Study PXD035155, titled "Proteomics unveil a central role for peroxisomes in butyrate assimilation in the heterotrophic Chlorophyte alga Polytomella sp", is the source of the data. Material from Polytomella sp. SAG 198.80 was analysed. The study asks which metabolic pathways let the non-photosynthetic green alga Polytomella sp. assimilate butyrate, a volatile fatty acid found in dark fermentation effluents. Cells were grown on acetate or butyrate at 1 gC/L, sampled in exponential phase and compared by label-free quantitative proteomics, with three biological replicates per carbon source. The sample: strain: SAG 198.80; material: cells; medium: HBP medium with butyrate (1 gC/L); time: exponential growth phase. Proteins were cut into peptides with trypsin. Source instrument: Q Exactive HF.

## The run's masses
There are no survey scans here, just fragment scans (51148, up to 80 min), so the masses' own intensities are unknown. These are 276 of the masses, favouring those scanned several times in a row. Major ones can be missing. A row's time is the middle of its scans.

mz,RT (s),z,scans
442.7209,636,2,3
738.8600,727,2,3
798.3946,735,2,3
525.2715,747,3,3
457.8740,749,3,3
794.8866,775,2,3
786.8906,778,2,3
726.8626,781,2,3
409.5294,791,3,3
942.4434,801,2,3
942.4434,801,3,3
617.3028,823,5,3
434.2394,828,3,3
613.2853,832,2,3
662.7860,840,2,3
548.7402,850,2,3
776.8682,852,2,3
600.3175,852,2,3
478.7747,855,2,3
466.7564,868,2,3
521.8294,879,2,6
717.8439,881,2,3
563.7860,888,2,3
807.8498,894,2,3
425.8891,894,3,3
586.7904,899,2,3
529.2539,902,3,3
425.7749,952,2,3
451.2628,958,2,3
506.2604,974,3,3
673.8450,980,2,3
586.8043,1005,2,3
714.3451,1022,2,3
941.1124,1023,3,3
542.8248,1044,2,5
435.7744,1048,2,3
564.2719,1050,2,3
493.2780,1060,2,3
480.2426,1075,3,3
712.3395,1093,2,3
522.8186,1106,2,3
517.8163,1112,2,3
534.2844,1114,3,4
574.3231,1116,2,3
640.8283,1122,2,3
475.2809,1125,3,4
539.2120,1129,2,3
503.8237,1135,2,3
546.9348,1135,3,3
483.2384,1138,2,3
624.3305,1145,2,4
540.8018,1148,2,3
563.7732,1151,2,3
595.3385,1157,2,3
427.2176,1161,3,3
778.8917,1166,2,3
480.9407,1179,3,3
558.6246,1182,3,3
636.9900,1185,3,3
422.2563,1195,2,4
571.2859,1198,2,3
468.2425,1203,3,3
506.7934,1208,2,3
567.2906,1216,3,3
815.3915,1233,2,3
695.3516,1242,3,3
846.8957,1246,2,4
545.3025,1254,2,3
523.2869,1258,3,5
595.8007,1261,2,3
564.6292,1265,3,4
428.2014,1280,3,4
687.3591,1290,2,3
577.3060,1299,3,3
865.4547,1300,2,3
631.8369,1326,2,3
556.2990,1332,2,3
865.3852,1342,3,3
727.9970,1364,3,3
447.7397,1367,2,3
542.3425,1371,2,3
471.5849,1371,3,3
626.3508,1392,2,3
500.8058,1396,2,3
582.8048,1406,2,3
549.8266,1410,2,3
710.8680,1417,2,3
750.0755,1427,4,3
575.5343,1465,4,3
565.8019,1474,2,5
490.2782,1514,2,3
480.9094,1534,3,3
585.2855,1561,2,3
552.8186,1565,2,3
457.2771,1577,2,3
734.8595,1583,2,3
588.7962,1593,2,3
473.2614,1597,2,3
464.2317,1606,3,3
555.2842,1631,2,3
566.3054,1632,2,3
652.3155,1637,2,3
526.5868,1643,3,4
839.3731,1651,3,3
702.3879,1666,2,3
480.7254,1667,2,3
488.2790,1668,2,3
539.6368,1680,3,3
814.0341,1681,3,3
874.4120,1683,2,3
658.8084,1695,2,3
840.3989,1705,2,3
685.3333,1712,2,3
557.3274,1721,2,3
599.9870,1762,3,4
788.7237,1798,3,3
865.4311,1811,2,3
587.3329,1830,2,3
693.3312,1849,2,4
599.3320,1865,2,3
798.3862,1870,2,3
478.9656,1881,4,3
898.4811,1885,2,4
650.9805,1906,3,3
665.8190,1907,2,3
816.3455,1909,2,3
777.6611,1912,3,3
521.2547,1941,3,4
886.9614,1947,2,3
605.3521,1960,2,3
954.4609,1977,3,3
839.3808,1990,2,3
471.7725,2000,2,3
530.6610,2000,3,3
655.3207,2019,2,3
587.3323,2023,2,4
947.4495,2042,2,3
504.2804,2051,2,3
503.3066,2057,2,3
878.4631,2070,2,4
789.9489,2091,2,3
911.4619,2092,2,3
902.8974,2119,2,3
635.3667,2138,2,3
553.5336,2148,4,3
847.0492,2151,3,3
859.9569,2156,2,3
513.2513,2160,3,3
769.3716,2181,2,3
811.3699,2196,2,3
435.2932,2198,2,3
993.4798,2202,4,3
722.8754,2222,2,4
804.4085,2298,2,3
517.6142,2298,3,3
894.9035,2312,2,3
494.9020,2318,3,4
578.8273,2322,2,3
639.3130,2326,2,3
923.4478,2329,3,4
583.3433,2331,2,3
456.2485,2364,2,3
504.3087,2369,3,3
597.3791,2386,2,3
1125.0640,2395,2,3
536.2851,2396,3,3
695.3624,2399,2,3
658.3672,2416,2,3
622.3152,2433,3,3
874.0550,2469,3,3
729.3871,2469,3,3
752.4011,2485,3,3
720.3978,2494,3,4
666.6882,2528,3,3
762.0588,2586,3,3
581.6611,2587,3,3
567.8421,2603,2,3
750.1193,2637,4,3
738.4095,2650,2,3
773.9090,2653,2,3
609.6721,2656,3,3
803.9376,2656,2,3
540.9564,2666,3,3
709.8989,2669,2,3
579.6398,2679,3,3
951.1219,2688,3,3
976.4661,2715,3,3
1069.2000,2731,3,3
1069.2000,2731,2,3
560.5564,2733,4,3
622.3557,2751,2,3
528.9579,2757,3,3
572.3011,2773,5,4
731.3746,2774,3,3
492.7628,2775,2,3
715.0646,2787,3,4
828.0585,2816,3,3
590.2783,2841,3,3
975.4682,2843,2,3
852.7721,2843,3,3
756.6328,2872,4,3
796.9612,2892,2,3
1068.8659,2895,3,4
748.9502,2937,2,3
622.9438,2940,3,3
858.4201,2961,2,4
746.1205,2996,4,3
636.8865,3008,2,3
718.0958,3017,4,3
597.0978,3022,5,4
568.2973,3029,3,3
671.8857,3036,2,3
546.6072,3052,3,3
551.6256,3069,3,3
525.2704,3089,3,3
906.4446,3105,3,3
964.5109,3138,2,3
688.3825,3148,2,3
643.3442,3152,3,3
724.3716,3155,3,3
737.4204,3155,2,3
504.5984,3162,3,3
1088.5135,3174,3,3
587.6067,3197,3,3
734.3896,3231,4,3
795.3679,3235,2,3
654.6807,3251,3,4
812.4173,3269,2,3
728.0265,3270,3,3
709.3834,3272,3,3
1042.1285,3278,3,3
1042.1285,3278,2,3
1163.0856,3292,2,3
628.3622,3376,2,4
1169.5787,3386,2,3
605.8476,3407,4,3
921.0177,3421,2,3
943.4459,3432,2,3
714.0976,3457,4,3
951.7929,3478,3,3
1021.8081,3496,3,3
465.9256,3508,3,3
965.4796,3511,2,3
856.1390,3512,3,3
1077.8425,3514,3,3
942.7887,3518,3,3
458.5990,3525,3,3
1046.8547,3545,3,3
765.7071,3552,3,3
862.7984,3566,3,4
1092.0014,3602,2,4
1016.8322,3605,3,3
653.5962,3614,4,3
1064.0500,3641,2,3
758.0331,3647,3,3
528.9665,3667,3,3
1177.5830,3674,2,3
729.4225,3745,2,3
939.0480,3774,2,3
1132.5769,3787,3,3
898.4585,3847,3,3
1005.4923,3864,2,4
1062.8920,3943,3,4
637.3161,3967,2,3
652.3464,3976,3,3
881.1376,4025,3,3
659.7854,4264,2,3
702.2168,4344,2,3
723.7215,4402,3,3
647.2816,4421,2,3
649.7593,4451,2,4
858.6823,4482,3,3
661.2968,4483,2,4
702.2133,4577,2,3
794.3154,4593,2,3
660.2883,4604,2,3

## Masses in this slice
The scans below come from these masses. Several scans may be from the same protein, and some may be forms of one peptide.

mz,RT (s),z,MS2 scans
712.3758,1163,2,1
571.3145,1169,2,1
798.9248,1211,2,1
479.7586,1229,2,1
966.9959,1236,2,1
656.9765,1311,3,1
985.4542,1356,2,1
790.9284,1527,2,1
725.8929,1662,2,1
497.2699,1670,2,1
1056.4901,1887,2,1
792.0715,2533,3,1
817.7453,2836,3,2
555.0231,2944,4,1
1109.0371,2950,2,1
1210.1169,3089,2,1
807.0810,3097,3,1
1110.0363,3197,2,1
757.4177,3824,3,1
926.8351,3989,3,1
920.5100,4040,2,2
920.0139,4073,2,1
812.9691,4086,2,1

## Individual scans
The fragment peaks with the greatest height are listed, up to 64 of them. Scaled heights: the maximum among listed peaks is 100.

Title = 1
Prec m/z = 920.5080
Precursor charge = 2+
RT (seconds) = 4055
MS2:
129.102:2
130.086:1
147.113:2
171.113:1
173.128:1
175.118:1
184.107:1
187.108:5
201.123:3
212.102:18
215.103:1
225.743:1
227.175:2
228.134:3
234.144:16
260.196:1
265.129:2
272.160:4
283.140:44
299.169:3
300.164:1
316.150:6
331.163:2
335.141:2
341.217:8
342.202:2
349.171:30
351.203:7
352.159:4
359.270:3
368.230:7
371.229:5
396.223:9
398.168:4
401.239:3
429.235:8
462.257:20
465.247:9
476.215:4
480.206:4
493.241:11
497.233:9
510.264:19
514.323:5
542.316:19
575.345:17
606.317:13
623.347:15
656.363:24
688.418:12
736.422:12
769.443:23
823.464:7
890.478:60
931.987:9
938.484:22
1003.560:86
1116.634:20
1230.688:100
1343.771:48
Identified fragments:
147.11: y1+ +K
234.14: y2+ +S
349.17: y3+ +N[+0.9840]
462.26: y4+ +L
575.35: y5+ +L
688.42: y6+ +I
890.48: y8+ +SD
1003.56: y9+ +L
1116.63: y10+ +I
1230.69: y11+ +N
1343.77: y12+ +I
215.10: b2+ +DV
497.23: b5+ +PNA
129.10: y1-H2O+
130.09: y1-NH3+
331.16: y3-H2O+
480.21: b5-NH3+
187.11: a2+
173.13: LS-CO internal
184.11: PN-CO internal
201.12: LS internal
212.10: PN internal
227.18: IL internal
228.13: IN internal
283.14: PNA internal
299.17: NAI internal
316.15: LSD internal
341.22: INI internal
342.20: DIL internal
396.22: PNAI internal
429.24: ILSD internal
510.26: PNAIN internal
623.35: PNAINI internal
Candidate: DVPNAINILSDILLN[+0.9840]SK, 0.99
Source protein: mitochondrial processing peptidase (PPAR00522_LOCUS13793, A0A7S0V6E6, Polytomella parva)

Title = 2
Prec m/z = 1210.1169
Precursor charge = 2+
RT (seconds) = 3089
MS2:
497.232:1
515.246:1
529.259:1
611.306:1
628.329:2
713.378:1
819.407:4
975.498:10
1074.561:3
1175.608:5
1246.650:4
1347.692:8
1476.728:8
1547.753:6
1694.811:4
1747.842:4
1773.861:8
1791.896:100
Identified fragments:
819.41: y7+
975.50: y9+ +GV
1074.56: y10+ +V
1175.61: y11+ +T
1246.65: y12+ +A
1347.69: y13+ +T
1476.73: y14+ +E
1547.75: y15+ +A
1791.90: y17+ +PF
515.25: b5+
628.33: b6+ +I
1773.86: y17-H2O+
497.23: b5-H2O+
611.31: b6-NH3+
Candidate: VATENIPFAETATVGVWINSGSR, 0.90
Source protein: mitochondrial processing peptidase (PPAR00522_LOCUS13793, A0A7S0V6E6, Polytomella parva)

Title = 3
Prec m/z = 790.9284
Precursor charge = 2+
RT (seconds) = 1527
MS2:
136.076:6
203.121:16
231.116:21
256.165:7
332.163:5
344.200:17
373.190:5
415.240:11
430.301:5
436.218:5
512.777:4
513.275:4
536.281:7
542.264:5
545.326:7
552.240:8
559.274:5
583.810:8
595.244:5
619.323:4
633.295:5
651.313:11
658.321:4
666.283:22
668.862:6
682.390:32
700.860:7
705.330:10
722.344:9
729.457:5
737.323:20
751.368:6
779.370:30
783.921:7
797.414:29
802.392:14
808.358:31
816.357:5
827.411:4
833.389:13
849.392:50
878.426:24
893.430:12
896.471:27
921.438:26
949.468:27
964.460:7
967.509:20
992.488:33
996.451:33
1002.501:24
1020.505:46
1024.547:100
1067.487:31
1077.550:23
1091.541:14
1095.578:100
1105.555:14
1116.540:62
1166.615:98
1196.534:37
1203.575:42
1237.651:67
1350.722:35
Identified fragments:
430.30: y4+
545.33: y5+ +D
682.39: y6+ +H
797.41: y7+ +D
896.47: y8+ +V
967.51: y9+ +A
1024.55: y10+ +G
512.78: y10++
1095.58: y11+ +A
1166.62: y12+ +A
583.81: y12++
1237.65: y13+ +A
619.32: y13++
1350.72: y14+ +L
231.12: b2+ +MV
344.20: b3+ +L
415.24: b4+ +A
1077.55: y11-H2O+
203.12: a2+
513.28: y10++ M+1
Candidate: MVLAAAGAVDHDALVK, 0.99
Source protein: mitochondrial processing peptidase (PPAR00522_LOCUS13793, A0A7S0V6E6, Polytomella parva)
Probably co-isolated: AALQEAFGAC[+57.0215]GEVTR, 2+, precursor 790.38. Ions: b3+ 256.17, y8+ 849.39, y9+ 996.45, y10+ 1067.49, y11+ 1196.53

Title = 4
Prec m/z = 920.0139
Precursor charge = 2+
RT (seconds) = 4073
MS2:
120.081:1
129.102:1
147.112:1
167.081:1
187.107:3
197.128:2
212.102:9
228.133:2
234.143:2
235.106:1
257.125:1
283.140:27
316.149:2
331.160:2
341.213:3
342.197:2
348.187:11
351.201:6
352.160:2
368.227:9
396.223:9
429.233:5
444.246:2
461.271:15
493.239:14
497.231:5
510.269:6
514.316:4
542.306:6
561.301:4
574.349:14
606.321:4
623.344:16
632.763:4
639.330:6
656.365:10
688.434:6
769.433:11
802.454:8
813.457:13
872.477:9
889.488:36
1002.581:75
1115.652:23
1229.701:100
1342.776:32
Relative to scan 1, this peptide measures about 0.99 Da lighter. Shared peaks include that scan's b5+, y1+ and y2+. Shifted by that mass: that scan's y3+ to 348.19, y4+ to 461.27, y5+ to 574.35, y8+ to 889.49, y9+ to 1002.58.
Identified fragments:
147.11: y1+ +K
234.14: y2+ +S
348.19: y3+ +N
461.27: y4+ +L
574.35: y5+ +L
802.45: y7+ +DI
889.49: y8+ +S
1002.58: y9+ +L
1115.65: y10+ +I
1229.70: y11+ +N
1342.78: y12+ +I
497.23: b5+
129.10: y1-H2O+
331.16: y3-NH3+
444.25: y4-NH3+
872.48: y8-NH3+
187.11: a2+
197.13: VP internal
212.10: PN internal
228.13: IN internal
283.14: PNA internal
316.15: LSD internal
341.21: INI internal
342.20: DIL internal
396.22: PNAI internal
429.23: ILSD internal
623.34: PNAINI internal
Candidate: DVPNAINILSDILLNSK, 0.99
Source protein: mitochondrial processing peptidase (PPAR00522_LOCUS13793, A0A7S0V6E6, Polytomella parva)

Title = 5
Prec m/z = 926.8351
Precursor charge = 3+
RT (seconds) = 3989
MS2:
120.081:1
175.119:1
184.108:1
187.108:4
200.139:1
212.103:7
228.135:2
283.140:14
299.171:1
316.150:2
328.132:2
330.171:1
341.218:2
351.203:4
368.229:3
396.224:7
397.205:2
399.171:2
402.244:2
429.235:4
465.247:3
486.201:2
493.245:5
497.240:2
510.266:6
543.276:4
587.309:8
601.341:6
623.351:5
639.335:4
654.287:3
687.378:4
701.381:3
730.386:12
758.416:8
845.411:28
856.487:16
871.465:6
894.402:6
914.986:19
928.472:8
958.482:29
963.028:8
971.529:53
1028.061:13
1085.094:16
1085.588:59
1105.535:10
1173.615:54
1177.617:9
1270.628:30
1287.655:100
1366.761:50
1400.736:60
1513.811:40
Compared with scan 4, the neutral mass is about 939.47 Da heavier. Recurring here: that scan's b5+. Moved by the same mass: scan 4's y2+ to 1173.62 (y10+ here), y3+ to 1287.66 (y11+ here), y4+ to 1400.74 (y12+ here), y5+ to 1513.81 (y13+ here).
Identified fragments:
175.12: y1+ +R
402.24: y3+ +IN
601.34: y5+ +QA
730.39: y6+ +E
845.41: y7+ +D
958.48: y8+ +L
1173.62: y10+ +SK
587.31: y10++
1287.66: y11+ +N
1400.74: y12+ +L
1513.81: y13+ +L
871.47: y15++ +DI
914.99: y16++ +S
971.53: y17++ +L
1028.06: y18++ +I
1085.09: y19++ +N
497.24: b5+
1270.63: y11-NH3+
963.03: y17-NH3++
187.11: a2+
184.11: PN-CO internal
200.14: IN-CO internal
212.10: PN internal
228.14: IN internal
283.14: PNA internal
299.17: NAI internal
316.15: LSD internal
341.22: INI internal
396.22: PNAI internal
429.24: ILSD internal
510.27: PNAIN internal
623.35: PNAINI internal
Candidate: DVPNAINILSDILLNSKLDEQAINR, 0.99
Source protein: mitochondrial processing peptidase (PPAR00522_LOCUS13793, A0A7S0V6E6, Polytomella parva)

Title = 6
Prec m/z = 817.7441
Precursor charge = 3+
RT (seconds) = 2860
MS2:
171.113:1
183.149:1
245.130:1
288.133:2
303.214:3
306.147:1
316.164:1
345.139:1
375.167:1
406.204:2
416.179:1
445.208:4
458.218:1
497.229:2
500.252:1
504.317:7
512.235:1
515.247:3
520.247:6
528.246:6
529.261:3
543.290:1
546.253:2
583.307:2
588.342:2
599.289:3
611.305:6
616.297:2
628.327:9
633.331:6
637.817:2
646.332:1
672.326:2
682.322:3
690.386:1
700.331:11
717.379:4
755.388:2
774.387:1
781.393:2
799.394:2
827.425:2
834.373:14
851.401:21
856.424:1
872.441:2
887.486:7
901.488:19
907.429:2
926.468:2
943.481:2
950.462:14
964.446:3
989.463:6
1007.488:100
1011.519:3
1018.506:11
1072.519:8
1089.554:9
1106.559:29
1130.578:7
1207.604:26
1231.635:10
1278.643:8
Compared with scan 2, this peptide measures about 31.99 Da heavier. The peaks in common include that scan's b5+ and b6+. Shifted by that mass: scan 2's y7+ to 851.40, y9+ to 1007.49, y10+ to 1106.56, y11+ to 1207.60, y12+ to 1278.64.
Identified fragments:
406.20: y4+
520.25: y5+ +N
633.33: y6+ +I
851.40: y7+ +W[+31.9898]
950.46: y8+ +V
1007.49: y9+ +G
1106.56: y10+ +V
1207.60: y11+ +T
1278.64: y12+ +A
171.11: b2+ +VA
515.25: b5+ +TEN
628.33: b6+ +I
943.48: b9+ +PFA
834.37: y7-NH3+
611.31: b6-NH3+
926.47: b9-NH3+
245.13: PF internal
316.16: PFA internal
345.14: TEN internal
375.17: GVW[+31.9898] internal
416.18: ATEN internal
445.21: PFAE internal
546.25: PFAET internal
Candidate: VATENIPFAETATVGVW[+31.9898]INSGSR, 0.90
Source protein: mitochondrial processing peptidase (PPAR00522_LOCUS13793, A0A7S0V6E6, Polytomella parva)

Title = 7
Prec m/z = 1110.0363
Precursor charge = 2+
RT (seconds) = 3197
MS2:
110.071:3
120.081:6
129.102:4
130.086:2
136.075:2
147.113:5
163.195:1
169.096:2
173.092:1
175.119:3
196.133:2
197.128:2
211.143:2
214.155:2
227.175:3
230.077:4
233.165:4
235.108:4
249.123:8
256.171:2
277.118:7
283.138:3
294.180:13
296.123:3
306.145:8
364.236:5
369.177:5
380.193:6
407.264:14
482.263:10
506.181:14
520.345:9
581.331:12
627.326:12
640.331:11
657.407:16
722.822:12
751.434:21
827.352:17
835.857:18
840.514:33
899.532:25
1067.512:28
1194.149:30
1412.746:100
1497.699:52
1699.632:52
Identified fragments:
147.11: y1+ +K
294.18: y2+ +F
407.26: y3+ +L
520.35: y4+ +L
657.41: y5+ +H
899.53: y7+ +LE
1412.75: y12+
277.12: b2+ +FE
506.18: b4+ +ND
129.10: y1-H2O+
130.09: y1-NH3+
249.12: a2+
364.24: HLL internal
380.19: LEH internal
110.07: imm. H
120.08: imm. F
Candidate: FENDANN[+0.9840]GTAHFLEHLLFK picked at isotope +1, 0.85
Source protein: mitochondrial processing peptidase (PPAR00522_LOCUS13793, A0A7S0V6E6, Polytomella parva)

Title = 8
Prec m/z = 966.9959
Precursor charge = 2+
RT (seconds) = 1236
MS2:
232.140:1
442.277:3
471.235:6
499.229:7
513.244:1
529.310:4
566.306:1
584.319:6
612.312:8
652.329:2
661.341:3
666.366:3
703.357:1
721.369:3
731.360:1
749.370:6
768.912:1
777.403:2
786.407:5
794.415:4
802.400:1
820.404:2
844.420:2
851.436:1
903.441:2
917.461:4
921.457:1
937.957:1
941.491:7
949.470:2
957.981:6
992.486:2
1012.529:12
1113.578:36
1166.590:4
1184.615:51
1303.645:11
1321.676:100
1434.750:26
Identified fragments:
232.14: y2+ +GR
442.28: y4+ +PL
529.31: y5+ +S
666.37: y6+ +H
794.42: y7+ +Q
941.49: y8+ +F
1012.53: y9+ +A
1113.58: y10+ +T
1184.62: y11+ +A
1321.68: y12+ +H
661.34: y12++
1434.75: y13+ +L
786.41: y14++ +H
917.46: y16++ +FD
499.23: b4+
612.31: b5+ +L
749.37: b6+ +H
820.40: b7+ +A
921.46: b8+ +T
992.49: b9+ +A
851.44: b15++
777.40: y7-NH3+
1166.59: y11-H2O+
652.33: y12-H2O++
731.36: b6-H2O+
802.40: b7-H2O+
903.44: b8-H2O+
471.24: a4+
584.32: a5+
957.98: p-H2O++
513.24: FDHL internal
Candidate: VFDHLHATAFQHSPLGR, 0.99
Source protein: mitochondrial processing peptidase (PPAR00522_LOCUS13793, A0A7S0V6E6, Polytomella parva)

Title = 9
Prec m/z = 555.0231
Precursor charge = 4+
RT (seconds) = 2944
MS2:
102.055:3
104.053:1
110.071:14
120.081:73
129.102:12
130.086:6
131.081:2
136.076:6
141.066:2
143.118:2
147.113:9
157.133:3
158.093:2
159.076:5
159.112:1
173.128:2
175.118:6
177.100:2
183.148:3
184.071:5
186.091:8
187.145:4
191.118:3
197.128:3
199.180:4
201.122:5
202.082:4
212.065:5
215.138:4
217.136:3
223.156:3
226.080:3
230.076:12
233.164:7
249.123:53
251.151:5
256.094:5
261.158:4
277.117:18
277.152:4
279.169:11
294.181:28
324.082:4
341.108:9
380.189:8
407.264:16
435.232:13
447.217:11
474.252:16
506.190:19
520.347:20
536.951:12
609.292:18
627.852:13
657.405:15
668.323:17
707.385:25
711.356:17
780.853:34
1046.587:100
Identified fragments:
147.11: y1+ +K
294.18: y2+ +F
407.26: y3+ +L
520.35: y4+ +L
657.41: y5+ +H
627.85: y10++
277.12: b2+ +FE
506.19: b4+ +ND
129.10: y1-H2O+
130.09: y1-NH3+
277.15: y2-NH3+
249.12: a2+
131.08: GT-CO internal
141.07: GT-H2O internal
159.08: GT internal
202.08: ND-CO internal
223.16: HL-CO internal
230.08: ND internal
233.16: FL-CO internal
251.15: HL internal
261.16: FL internal
380.19: LEH internal
102.06: imm. E
110.07: imm. H
120.08: imm. F
Candidate: FENDANNGTAHFLEHLLFK, 0.99
Source protein: mitochondrial processing peptidase (PPAR00522_LOCUS13793, A0A7S0V6E6, Polytomella parva)

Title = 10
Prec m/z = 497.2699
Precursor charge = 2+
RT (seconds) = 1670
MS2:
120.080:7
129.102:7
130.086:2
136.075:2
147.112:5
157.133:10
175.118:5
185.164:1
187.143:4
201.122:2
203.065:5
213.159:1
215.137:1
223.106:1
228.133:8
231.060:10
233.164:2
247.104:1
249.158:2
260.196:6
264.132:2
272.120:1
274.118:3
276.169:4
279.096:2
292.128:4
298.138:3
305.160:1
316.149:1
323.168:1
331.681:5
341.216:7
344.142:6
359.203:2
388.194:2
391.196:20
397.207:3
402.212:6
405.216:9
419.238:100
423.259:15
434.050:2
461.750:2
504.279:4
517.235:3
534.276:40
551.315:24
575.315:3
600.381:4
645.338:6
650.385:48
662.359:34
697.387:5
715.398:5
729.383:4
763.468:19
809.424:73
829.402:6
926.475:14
Identified fragments:
147.11: y1+ +K
260.20: y2+ +I
423.26: y3+ +Y
551.32: y4+ +Q
650.39: y5+ +V
763.47: y6+ +L
231.06: b2+ +DD
344.14: b3+ +L
129.10: y1-H2O+
130.09: y1-NH3+
829.40: b7-H2O+
203.07: a2+
316.15: a3+
341.22: LVQ internal
391.20: VQY internal
504.28: LVQY internal
136.08: imm. Y
Candidate: DDLVQYIK, 0.90
Source protein: mitochondrial processing peptidase (PPAR00522_LOCUS13793, A0A7S0V6E6, Polytomella parva)

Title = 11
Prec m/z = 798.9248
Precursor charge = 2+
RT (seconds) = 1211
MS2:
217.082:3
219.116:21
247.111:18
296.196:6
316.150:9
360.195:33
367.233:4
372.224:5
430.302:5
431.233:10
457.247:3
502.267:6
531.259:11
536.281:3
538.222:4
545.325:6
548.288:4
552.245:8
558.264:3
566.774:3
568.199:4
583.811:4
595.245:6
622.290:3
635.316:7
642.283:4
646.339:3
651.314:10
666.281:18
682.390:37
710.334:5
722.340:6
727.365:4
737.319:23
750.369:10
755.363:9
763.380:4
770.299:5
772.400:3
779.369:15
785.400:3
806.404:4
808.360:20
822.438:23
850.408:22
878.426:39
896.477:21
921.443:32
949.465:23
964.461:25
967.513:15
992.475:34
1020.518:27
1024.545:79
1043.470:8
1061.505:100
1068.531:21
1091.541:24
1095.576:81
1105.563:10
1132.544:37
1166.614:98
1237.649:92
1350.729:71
Against scan 3, the neutral mass is about 15.99 Da heavier. Shared peaks include scan 3's y8+, y9+, y10+, y11+, y12+, y12++, y13+ and y14+. Moved by the same mass: that scan's b2+ to 247.11, b3+ to 360.20, b4+ to 431.23.
Identified fragments:
430.30: y4+
545.33: y5+ +D
682.39: y6+ +H
896.48: y8+ +VD
967.51: y9+ +A
1024.55: y10+ +G
1095.58: y11+ +A
548.29: y11++
1166.61: y12+ +A
583.81: y12++
1237.65: y13+ +A
1350.73: y14+ +L
247.11: b2+ +M[+15.9949]V
360.20: b3+ +L
431.23: b4+ +A
502.27: b5+ +A
296.20: b3-CH4SO+
367.23: b4-CH4SO+
219.12: a2+
Candidate: M[+15.9949]VLAAAGAVDHDALVK, 0.99
Source protein: mitochondrial processing peptidase (PPAR00522_LOCUS13793, A0A7S0V6E6, Polytomella parva)
Probably co-isolated: TDVFAPSGGGASQLC[+57.0215]K, 2+, precursor 797.88. Ions: b2+ 217.08, b3+ 316.15, y5+ 635.32, y7+ 763.38, y11+ 1061.51, y12+ 1132.54

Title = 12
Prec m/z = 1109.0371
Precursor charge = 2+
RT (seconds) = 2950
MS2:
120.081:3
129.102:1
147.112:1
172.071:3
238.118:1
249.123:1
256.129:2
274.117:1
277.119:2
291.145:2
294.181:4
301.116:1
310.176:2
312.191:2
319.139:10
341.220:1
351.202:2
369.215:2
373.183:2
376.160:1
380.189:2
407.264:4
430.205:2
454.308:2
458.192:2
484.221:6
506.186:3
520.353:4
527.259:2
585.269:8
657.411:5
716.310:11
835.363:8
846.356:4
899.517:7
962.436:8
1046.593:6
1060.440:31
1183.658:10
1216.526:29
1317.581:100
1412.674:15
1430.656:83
The same neutral mass as scan 9, at another charge and at about the same time. Recurring here: scan 9's b2+, b4+, y1+, y2+, y3+, y4+ and y5+.
Identified fragments:
147.11: y1+ +K
294.18: y2+ +F
407.26: y3+ +L
520.35: y4+ +L
657.41: y5+ +H
899.52: y7+ +LE
1046.59: y8+ +F
1183.66: y9+ +H
277.12: b2+ +FE
506.19: b4+ +ND
716.31: b13++
962.44: b17++
129.10: y1-H2O+
249.12: a2+
120.08: imm. F
Candidate: FENDANNGTAHFLEHLLFK, 0.99
Source protein: mitochondrial processing peptidase (PPAR00522_LOCUS13793, A0A7S0V6E6, Polytomella parva)

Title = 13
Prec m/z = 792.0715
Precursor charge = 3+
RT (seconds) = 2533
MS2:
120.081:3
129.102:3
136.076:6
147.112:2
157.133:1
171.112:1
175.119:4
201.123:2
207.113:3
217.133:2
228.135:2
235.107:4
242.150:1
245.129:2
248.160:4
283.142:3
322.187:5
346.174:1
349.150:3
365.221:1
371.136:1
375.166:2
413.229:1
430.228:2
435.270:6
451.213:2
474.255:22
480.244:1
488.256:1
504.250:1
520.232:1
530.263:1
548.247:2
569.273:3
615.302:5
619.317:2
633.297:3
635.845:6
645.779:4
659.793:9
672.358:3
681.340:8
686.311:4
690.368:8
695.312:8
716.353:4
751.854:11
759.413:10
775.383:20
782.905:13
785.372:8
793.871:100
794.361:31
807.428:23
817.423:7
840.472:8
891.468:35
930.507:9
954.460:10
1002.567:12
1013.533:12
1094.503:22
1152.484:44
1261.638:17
Identified fragments:
147.11: y1+ +K
248.16: y2+ +T
474.26: y4+ +PE
807.43: y15++
891.47: y17++ +PA
1013.53: y19++ +PF
235.11: b2+ +YA
349.15: b3+ +N
659.79: b12++
695.31: b13++ +A
751.85: b14++ +L
129.10: y1-H2O+
686.31: b13-H2O++
207.11: a2+
283.14: ANP internal
120.08: imm. F
136.08: imm. Y
Candidate: YANPFPAPVDHSALLATLPETK plus a sodium ion in place of a proton (+21.982 Da), site not determined, 0.90
Source protein: mitochondrial processing peptidase (PPAR00522_LOCUS13793, A0A7S0V6E6, Polytomella parva)

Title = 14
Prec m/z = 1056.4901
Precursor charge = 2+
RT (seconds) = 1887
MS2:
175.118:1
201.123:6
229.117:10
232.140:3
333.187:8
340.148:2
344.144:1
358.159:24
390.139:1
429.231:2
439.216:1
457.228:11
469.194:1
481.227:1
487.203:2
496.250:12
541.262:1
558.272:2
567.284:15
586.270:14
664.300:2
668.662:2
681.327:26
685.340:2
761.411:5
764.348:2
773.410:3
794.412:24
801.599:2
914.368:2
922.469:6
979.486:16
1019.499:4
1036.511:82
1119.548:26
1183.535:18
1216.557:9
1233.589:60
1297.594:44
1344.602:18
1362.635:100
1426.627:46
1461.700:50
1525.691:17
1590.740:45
Identified fragments:
175.12: y1+ +R
232.14: y2+ +G
333.19: y3+ +T
496.25: y4+ +Y
567.28: y5+ +A
681.33: y6+ +N
794.41: y7+ +L
922.47: y8+ +Q
979.49: y9+ +G
1036.51: y10+ +G
1297.59: y12+ +NM[+15.9949]
1426.63: y13+ +E
1525.69: y14+ +V
229.12: b2+ +DL
358.16: b3+ +E
457.23: b4+ +V
586.27: b5+ +E
685.34: b6+ +V
664.30: y6-NH3+
1119.55: y11-CH4SO+
1233.59: y12-CH4SO+
1362.64: y13-CH4SO+
1461.70: y14-CH4SO+
1590.74: y15-CH4SO+
340.15: b3-H2O+
439.22: b4-H2O+
201.12: a2+
429.23: a4+
558.27: a5+
390.14: M[+15.9949]GGQ internal
Candidate: DLEVEVENM[+15.9949]GGQLNAYTGR picked at isotope +1, 0.99
Source protein: mitochondrial processing peptidase (PPAR00522_LOCUS13793, A0A7S0V6E6, Polytomella parva)

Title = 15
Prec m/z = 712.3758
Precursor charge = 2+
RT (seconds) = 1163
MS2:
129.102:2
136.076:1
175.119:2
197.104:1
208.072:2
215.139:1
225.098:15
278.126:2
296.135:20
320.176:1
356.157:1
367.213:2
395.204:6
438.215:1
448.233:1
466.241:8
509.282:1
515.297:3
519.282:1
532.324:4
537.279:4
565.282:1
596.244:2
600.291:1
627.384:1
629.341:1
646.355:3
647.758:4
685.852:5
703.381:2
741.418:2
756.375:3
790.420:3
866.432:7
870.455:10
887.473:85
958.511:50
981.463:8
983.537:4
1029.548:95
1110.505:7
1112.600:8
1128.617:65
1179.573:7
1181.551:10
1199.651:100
Identified fragments:
175.12: y1+ +R
532.32: y4+ +PFL
790.42: y7+ +SGN
887.47: y8+ +P
958.51: y9+ +A
1029.55: y10+ +A
1128.62: y11+ +V
1199.65: y12+ +A
225.10: b2+ +SH
296.14: b3+ +A
395.20: b4+ +V
466.24: b5+ +A
537.28: b6+ +A
515.30: y4-NH3+
629.34: y5-NH3+
870.46: y8-NH3+
278.13: b3-H2O+
448.23: b5-H2O+
197.10: a2+
509.28: a6+
356.16: PSGN internal
Candidate: SHAVAAPSGNPFLR, 0.99
Source protein: mitochondrial processing peptidase (PPAR00522_LOCUS13793, A0A7S0V6E6, Polytomella parva)

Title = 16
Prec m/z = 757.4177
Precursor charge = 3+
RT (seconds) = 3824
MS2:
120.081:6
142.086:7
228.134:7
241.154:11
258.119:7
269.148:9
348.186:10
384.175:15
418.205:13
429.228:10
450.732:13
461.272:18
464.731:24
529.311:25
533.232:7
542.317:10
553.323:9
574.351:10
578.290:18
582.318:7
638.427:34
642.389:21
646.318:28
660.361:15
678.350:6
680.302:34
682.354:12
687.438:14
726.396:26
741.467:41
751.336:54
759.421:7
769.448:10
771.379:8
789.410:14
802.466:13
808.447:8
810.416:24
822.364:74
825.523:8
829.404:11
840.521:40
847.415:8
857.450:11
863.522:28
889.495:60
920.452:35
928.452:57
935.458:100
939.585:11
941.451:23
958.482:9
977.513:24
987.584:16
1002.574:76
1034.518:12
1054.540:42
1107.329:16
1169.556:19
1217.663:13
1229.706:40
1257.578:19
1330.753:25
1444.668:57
Relative to scan 4, this peptide measures about 431.22 Da heavier. Recurring here: scan 4's y3+, y4+, y5+, y7+, y8+, y9+ and y11+. Moved by the same mass: scan 4's b5+ to 928.45 (b9+ here).
Identified fragments:
348.19: y3+ +NSK
461.27: y4+ +L
574.35: y5+ +L
687.44: y6+ +I
802.47: y7+ +D
889.50: y8+ +S
1002.57: y9+ +L
1229.71: y11+ +NI
646.32: b6+
928.45: b9+ +PNA
464.73: b9++
578.29: b11++ +IN
Candidate: VM[+15.9949]GKDVPNAINILSDILLNSK, 0.99
Source protein: mitochondrial processing peptidase (PPAR00522_LOCUS13793, A0A7S0V6E6, Polytomella parva)

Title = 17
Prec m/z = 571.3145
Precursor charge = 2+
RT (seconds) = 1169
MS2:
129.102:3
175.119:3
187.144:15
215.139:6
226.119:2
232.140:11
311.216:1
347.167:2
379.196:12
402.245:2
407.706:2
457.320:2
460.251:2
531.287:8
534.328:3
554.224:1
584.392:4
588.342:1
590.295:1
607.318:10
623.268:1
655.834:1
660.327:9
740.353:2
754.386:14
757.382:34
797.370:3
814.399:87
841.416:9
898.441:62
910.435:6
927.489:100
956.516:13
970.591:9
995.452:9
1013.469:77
Identified fragments:
175.12: y1+ +R
402.25: y3+ +NI
531.29: y4+ +E
660.33: y5+ +E
757.38: y6+ +P
379.20: y6++
814.40: y7+ +G
407.71: y7++
927.49: y8+ +L
215.14: b2+ +TI
740.35: y6-NH3+
797.37: y7-NH3+
187.14: a2+
Candidate: TILGPEENIR, 0.99
Source protein: mitochondrial processing peptidase (PPAR00522_LOCUS13793, A0A7S0V6E6, Polytomella parva)

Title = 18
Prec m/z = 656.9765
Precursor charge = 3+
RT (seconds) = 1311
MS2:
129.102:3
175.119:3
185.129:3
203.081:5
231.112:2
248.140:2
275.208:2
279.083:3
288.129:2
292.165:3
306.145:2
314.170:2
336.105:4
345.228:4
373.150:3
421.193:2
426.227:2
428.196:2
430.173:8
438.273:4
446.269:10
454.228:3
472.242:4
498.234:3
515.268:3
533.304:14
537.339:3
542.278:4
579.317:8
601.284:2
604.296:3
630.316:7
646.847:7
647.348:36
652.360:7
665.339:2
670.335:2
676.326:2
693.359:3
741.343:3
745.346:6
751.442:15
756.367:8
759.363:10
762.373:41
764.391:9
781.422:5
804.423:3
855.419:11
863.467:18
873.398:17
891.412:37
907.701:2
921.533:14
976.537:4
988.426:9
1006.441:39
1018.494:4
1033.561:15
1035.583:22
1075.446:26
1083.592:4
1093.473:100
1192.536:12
Identified fragments:
175.12: y1+ +R
345.23: y3+ +AV
446.27: y4+ +T
533.30: y5+ +S
647.35: y6+ +N
762.37: y7+ +D
891.41: y8+ +E
1006.44: y9+ +D
1093.47: y10+ +S
1192.54: y11+ +V
185.13: b2+ +LA
314.17: b3+ +E
472.24: b5+ +SA
676.33: b7+ +FG
630.32: y6-NH3+
745.35: y7-NH3+
873.40: y8-H2O+
988.43: y9-H2O+
1075.45: y10-H2O+
454.23: b5-H2O+
759.36: b8-H2O+
306.15: SAF internal
Candidate: LAESAFGTVSDEDNSTAVR, 0.99
Source protein: mitochondrial processing peptidase (PPAR00522_LOCUS13793, A0A7S0V6E6, Polytomella parva)

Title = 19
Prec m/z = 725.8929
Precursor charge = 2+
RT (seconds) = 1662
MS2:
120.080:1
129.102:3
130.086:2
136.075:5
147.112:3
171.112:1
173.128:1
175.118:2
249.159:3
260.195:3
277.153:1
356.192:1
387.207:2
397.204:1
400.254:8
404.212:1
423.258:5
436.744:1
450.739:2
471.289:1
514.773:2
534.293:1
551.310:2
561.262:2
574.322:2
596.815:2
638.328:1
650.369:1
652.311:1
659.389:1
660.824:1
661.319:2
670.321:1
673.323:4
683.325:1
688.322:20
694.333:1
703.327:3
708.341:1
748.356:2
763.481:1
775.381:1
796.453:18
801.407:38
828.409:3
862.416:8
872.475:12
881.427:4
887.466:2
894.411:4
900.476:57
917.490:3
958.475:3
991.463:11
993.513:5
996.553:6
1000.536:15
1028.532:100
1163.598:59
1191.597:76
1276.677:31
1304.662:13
Against scan 10, this peptide measures about 457.25 Da heavier. The peaks in common include scan 10's y1+, y2+, y3+ and y4+. Moved by the same mass: scan 10's b2+ to 688.32 (b6+ here).
Identified fragments:
147.11: y1+ +K
260.20: y2+ +I
423.26: y3+ +Y
551.31: y4+ +Q
993.51: y8+
688.32: b6+
801.41: b7+ +L
900.48: b8+ +V
450.74: b8++
1028.53: b9+ +Q
514.77: b9++
1191.60: b10+ +Y
1304.66: b11+ +I
129.10: y1-H2O+
130.09: y1-NH3+
534.29: y4-NH3+
670.32: b6-H2O+
173.13: a2+
872.48: a8+
1000.54: a9+
1163.60: a10+
1276.68: a11+
249.16: YI-CO internal
277.15: YI internal
136.08: imm. Y
Candidate: SITRDDLVQYIK, 0.90
Source protein: mitochondrial processing peptidase (PPAR00522_LOCUS13793, A0A7S0V6E6, Polytomella parva)

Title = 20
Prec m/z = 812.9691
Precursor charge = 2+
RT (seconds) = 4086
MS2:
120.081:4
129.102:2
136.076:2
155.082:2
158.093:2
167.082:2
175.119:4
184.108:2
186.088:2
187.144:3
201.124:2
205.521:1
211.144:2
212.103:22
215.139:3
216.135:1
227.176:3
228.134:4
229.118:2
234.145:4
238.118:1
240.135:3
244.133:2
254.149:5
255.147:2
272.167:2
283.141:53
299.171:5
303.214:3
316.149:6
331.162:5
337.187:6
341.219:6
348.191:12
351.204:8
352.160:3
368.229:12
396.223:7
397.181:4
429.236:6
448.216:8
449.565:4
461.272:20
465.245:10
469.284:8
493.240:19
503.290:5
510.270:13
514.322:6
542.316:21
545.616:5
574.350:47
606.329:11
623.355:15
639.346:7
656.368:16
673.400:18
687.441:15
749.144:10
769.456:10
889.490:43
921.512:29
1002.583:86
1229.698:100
Compared with scan 4, this peptide measures about 214.09 Da lighter. Shared peaks include that scan's y2+, y3+, y4+, y5+, y8+, y9+ and y11+. Moved by the same mass: scan 4's b5+ to 283.14 (b3+ here).
Identified fragments:
234.15: y2+ +SK
348.19: y3+ +N
461.27: y4+ +L
574.35: y5+ +L
687.44: y6+ +I
889.49: y8+ +SD
1002.58: y9+ +L
1229.70: y11+ +NI
212.10: b2+ +PN
283.14: b3+ +A
396.22: b4+ +I
510.27: b5+ +N
623.36: b6+ +I
129.10: y1-H2O+
216.14: y2-H2O+
331.16: y3-NH3+
493.24: b5-NH3+
606.33: b6-NH3+
184.11: a2+
255.15: a3+
368.23: a4+
158.09: NA-CO internal
186.09: NA internal
201.12: LS internal
227.18: IL internal
228.13: IN internal
229.12: DI internal
299.17: NAI internal
316.15: LSD internal
341.22: INI internal
429.24: ILSD internal
Candidate: PNAINILSDILLNSK, 0.99
Source protein: mitochondrial processing peptidase (PPAR00522_LOCUS13793, A0A7S0V6E6, Polytomella parva)

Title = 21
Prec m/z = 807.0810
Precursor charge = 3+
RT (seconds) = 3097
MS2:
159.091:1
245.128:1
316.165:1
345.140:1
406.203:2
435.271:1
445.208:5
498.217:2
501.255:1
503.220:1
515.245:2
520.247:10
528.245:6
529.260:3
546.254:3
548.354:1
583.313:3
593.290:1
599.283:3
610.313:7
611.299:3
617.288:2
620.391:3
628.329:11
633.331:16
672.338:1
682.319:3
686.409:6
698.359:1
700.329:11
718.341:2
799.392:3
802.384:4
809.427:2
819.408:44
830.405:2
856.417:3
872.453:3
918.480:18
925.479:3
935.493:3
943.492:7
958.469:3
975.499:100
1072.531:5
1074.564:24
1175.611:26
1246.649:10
The same neutral mass as scan 2, in a different charge state and at about the same time. Shared peaks include that scan's b5+, b6+, y7+, y9+, y10+, y11+ and y12+.
Identified fragments:
406.20: y4+
520.25: y5+ +N
633.33: y6+ +I
819.41: y7+ +W
918.48: y8+ +V
975.50: y9+ +G
1074.56: y10+ +V
1175.61: y11+ +T
1246.65: y12+ +A
515.25: b5+
628.33: b6+ +I
872.45: b8+ +PF
943.49: b9+ +A
1072.53: b10+ +E
245.13: y2-NH3+
503.22: y5-NH3+
802.38: y7-NH3+
958.47: y9-NH3+
498.22: b5-NH3+
610.31: b6-H2O+
611.30: b6-NH3+
925.48: b9-H2O+
316.17: PFA internal
345.14: TEN internal
445.21: PFAE internal
546.25: PFAET internal
617.29: PFAETA internal
159.09: imm. W
Candidate: VATENIPFAETATVGVWINSGSR, 0.99
Source protein: mitochondrial processing peptidase (PPAR00522_LOCUS13793, A0A7S0V6E6, Polytomella parva)

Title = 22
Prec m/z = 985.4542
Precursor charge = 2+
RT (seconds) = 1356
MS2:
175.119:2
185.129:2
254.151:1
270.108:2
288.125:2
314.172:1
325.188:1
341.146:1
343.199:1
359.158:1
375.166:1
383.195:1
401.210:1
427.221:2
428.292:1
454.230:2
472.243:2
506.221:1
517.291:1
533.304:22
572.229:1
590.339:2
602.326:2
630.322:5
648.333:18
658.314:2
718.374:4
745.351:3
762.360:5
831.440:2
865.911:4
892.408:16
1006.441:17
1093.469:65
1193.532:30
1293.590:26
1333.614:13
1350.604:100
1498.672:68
Against scan 18, the neutral mass is about 0.99 Da heavier. The peaks in common include that scan's b2+, b3+, b5+, y1+ and y5+. Moved by the same mass: scan 18's y6+ to 648.33, y8+ to 892.41, y11+ to 1193.53.
Identified fragments:
175.12: y1+ +R
533.30: y5+
648.33: y6+ +N[+0.9840]
892.41: y8+ +ED
1193.53: y11+ +VSD
1498.67: y14+ +FGT
185.13: b2+ +LA
314.17: b3+ +E
401.21: b4+ +S
472.24: b5+ +A
630.32: y6-H2O+
745.35: y7-H2O+
383.20: b4-H2O+
454.23: b5-H2O+
658.31: b7-H2O+
359.16: AESA internal
Candidate: LAESAFGTVSDEDN[+0.9840]STAVR, 0.75; LAESAFGTVSDEDNSTAVR picked at isotope +1, 0.05
Source protein: mitochondrial processing peptidase (PPAR00522_LOCUS13793, A0A7S0V6E6, Polytomella parva)

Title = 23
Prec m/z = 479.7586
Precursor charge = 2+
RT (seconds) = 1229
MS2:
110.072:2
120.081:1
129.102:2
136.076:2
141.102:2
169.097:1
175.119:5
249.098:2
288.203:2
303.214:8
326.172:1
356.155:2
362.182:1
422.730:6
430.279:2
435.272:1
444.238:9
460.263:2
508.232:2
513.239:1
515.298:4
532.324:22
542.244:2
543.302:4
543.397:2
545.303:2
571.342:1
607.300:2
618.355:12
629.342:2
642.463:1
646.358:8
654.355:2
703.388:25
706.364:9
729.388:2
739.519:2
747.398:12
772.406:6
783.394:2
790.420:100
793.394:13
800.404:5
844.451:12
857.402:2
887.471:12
Compared with scan 15, this peptide measures about 465.23 Da lighter. Recurring here: scan 15's y1+, y4+, y7+ and y8+.
Identified fragments:
175.12: y1+ +R
288.20: y2+ +L
435.27: y3+ +F
532.32: y4+ +P
703.39: y6+ +GN
790.42: y7+ +S
887.47: y8+ +P
444.24: y8++
169.10: b2+ +AP
515.30: y4-NH3+
629.34: y5-NH3+
772.41: y7-H2O+
141.10: a2+
356.16: PSGN internal
120.08: imm. F
Candidate: APSGNPFLR, 0.99
Source protein: mitochondrial processing peptidase (PPAR00522_LOCUS13793, A0A7S0V6E6, Polytomella parva)

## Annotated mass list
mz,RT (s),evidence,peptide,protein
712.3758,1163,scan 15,SHAVAAPSGNPFLR,mitochondrial processing peptidase (A0A7S0V6E6)
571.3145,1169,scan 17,TILGPEENIR,mitochondrial processing peptidase (A0A7S0V6E6)
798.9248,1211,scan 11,M[+15.9949]VLAAAGAVDHDALVK,mitochondrial processing peptidase (A0A7S0V6E6)
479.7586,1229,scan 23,APSGNPFLR,mitochondrial processing peptidase (A0A7S0V6E6)
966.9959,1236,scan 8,VFDHLHATAFQHSPLGR,mitochondrial processing peptidase (A0A7S0V6E6)
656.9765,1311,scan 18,LAESAFGTVSDEDNSTAVR,mitochondrial processing peptidase (A0A7S0V6E6)
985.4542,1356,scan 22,LAESAFGTVSDEDN[+0.9840]STAVR (uncertain),mitochondrial processing peptidase (A0A7S0V6E6)
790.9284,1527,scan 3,MVLAAAGAVDHDALVK,mitochondrial processing peptidase (A0A7S0V6E6)
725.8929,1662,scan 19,SITRDDLVQYIK,mitochondrial processing peptidase (A0A7S0V6E6)
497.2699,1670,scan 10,DDLVQYIK,mitochondrial processing peptidase (A0A7S0V6E6)
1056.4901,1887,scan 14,DLEVEVENM[+15.9949]GGQLNAYTGR picked at isotope +1,mitochondrial processing peptidase (A0A7S0V6E6)
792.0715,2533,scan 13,YANPFPAPVDHSALLATLPETK + a sodium ion in place of a proton (+21.982 Da) (site open),mitochondrial processing peptidase (A0A7S0V6E6)
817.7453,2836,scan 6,VATENIPFAETATVGVW[+31.9898]INSGSR,mitochondrial processing peptidase (A0A7S0V6E6)
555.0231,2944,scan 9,FENDANNGTAHFLEHLLFK,mitochondrial processing peptidase (A0A7S0V6E6)
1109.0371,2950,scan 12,FENDANNGTAHFLEHLLFK,mitochondrial processing peptidase (A0A7S0V6E6)
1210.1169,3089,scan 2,VATENIPFAETATVGVWINSGSR,mitochondrial processing peptidase (A0A7S0V6E6)
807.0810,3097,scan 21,VATENIPFAETATVGVWINSGSR,mitochondrial processing peptidase (A0A7S0V6E6)
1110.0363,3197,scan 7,FENDANN[+0.9840]GTAHFLEHLLFK picked at isotope +1,mitochondrial processing peptidase (A0A7S0V6E6)
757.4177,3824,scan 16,VM[+15.9949]GKDVPNAINILSDILLNSK,mitochondrial processing peptidase (A0A7S0V6E6)
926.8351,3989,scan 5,DVPNAINILSDILLNSKLDEQAINR,mitochondrial processing peptidase (A0A7S0V6E6)
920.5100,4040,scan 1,DVPNAINILSDILLN[+0.9840]SK,mitochondrial processing peptidase (A0A7S0V6E6)
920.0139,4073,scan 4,DVPNAINILSDILLNSK,mitochondrial processing peptidase (A0A7S0V6E6)
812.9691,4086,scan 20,PNAINILSDILLNSK,mitochondrial processing peptidase (A0A7S0V6E6)

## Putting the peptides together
- Scans 1, 2, 3, 4, 5, 6, 7, 8, 9, 10, 11, 12, 13, 14, 15, 16, 17, 18, 19, 20, 21, 22 and 23: 16 peptides of mitochondrial processing peptidase (PPAR00522_LOCUS13793, A0A7S0V6E6, Polytomella parva). These scans cover residues 24-59, 69-110, 119-137, 146-174, 194-232 and 240-274 of its 494 residues.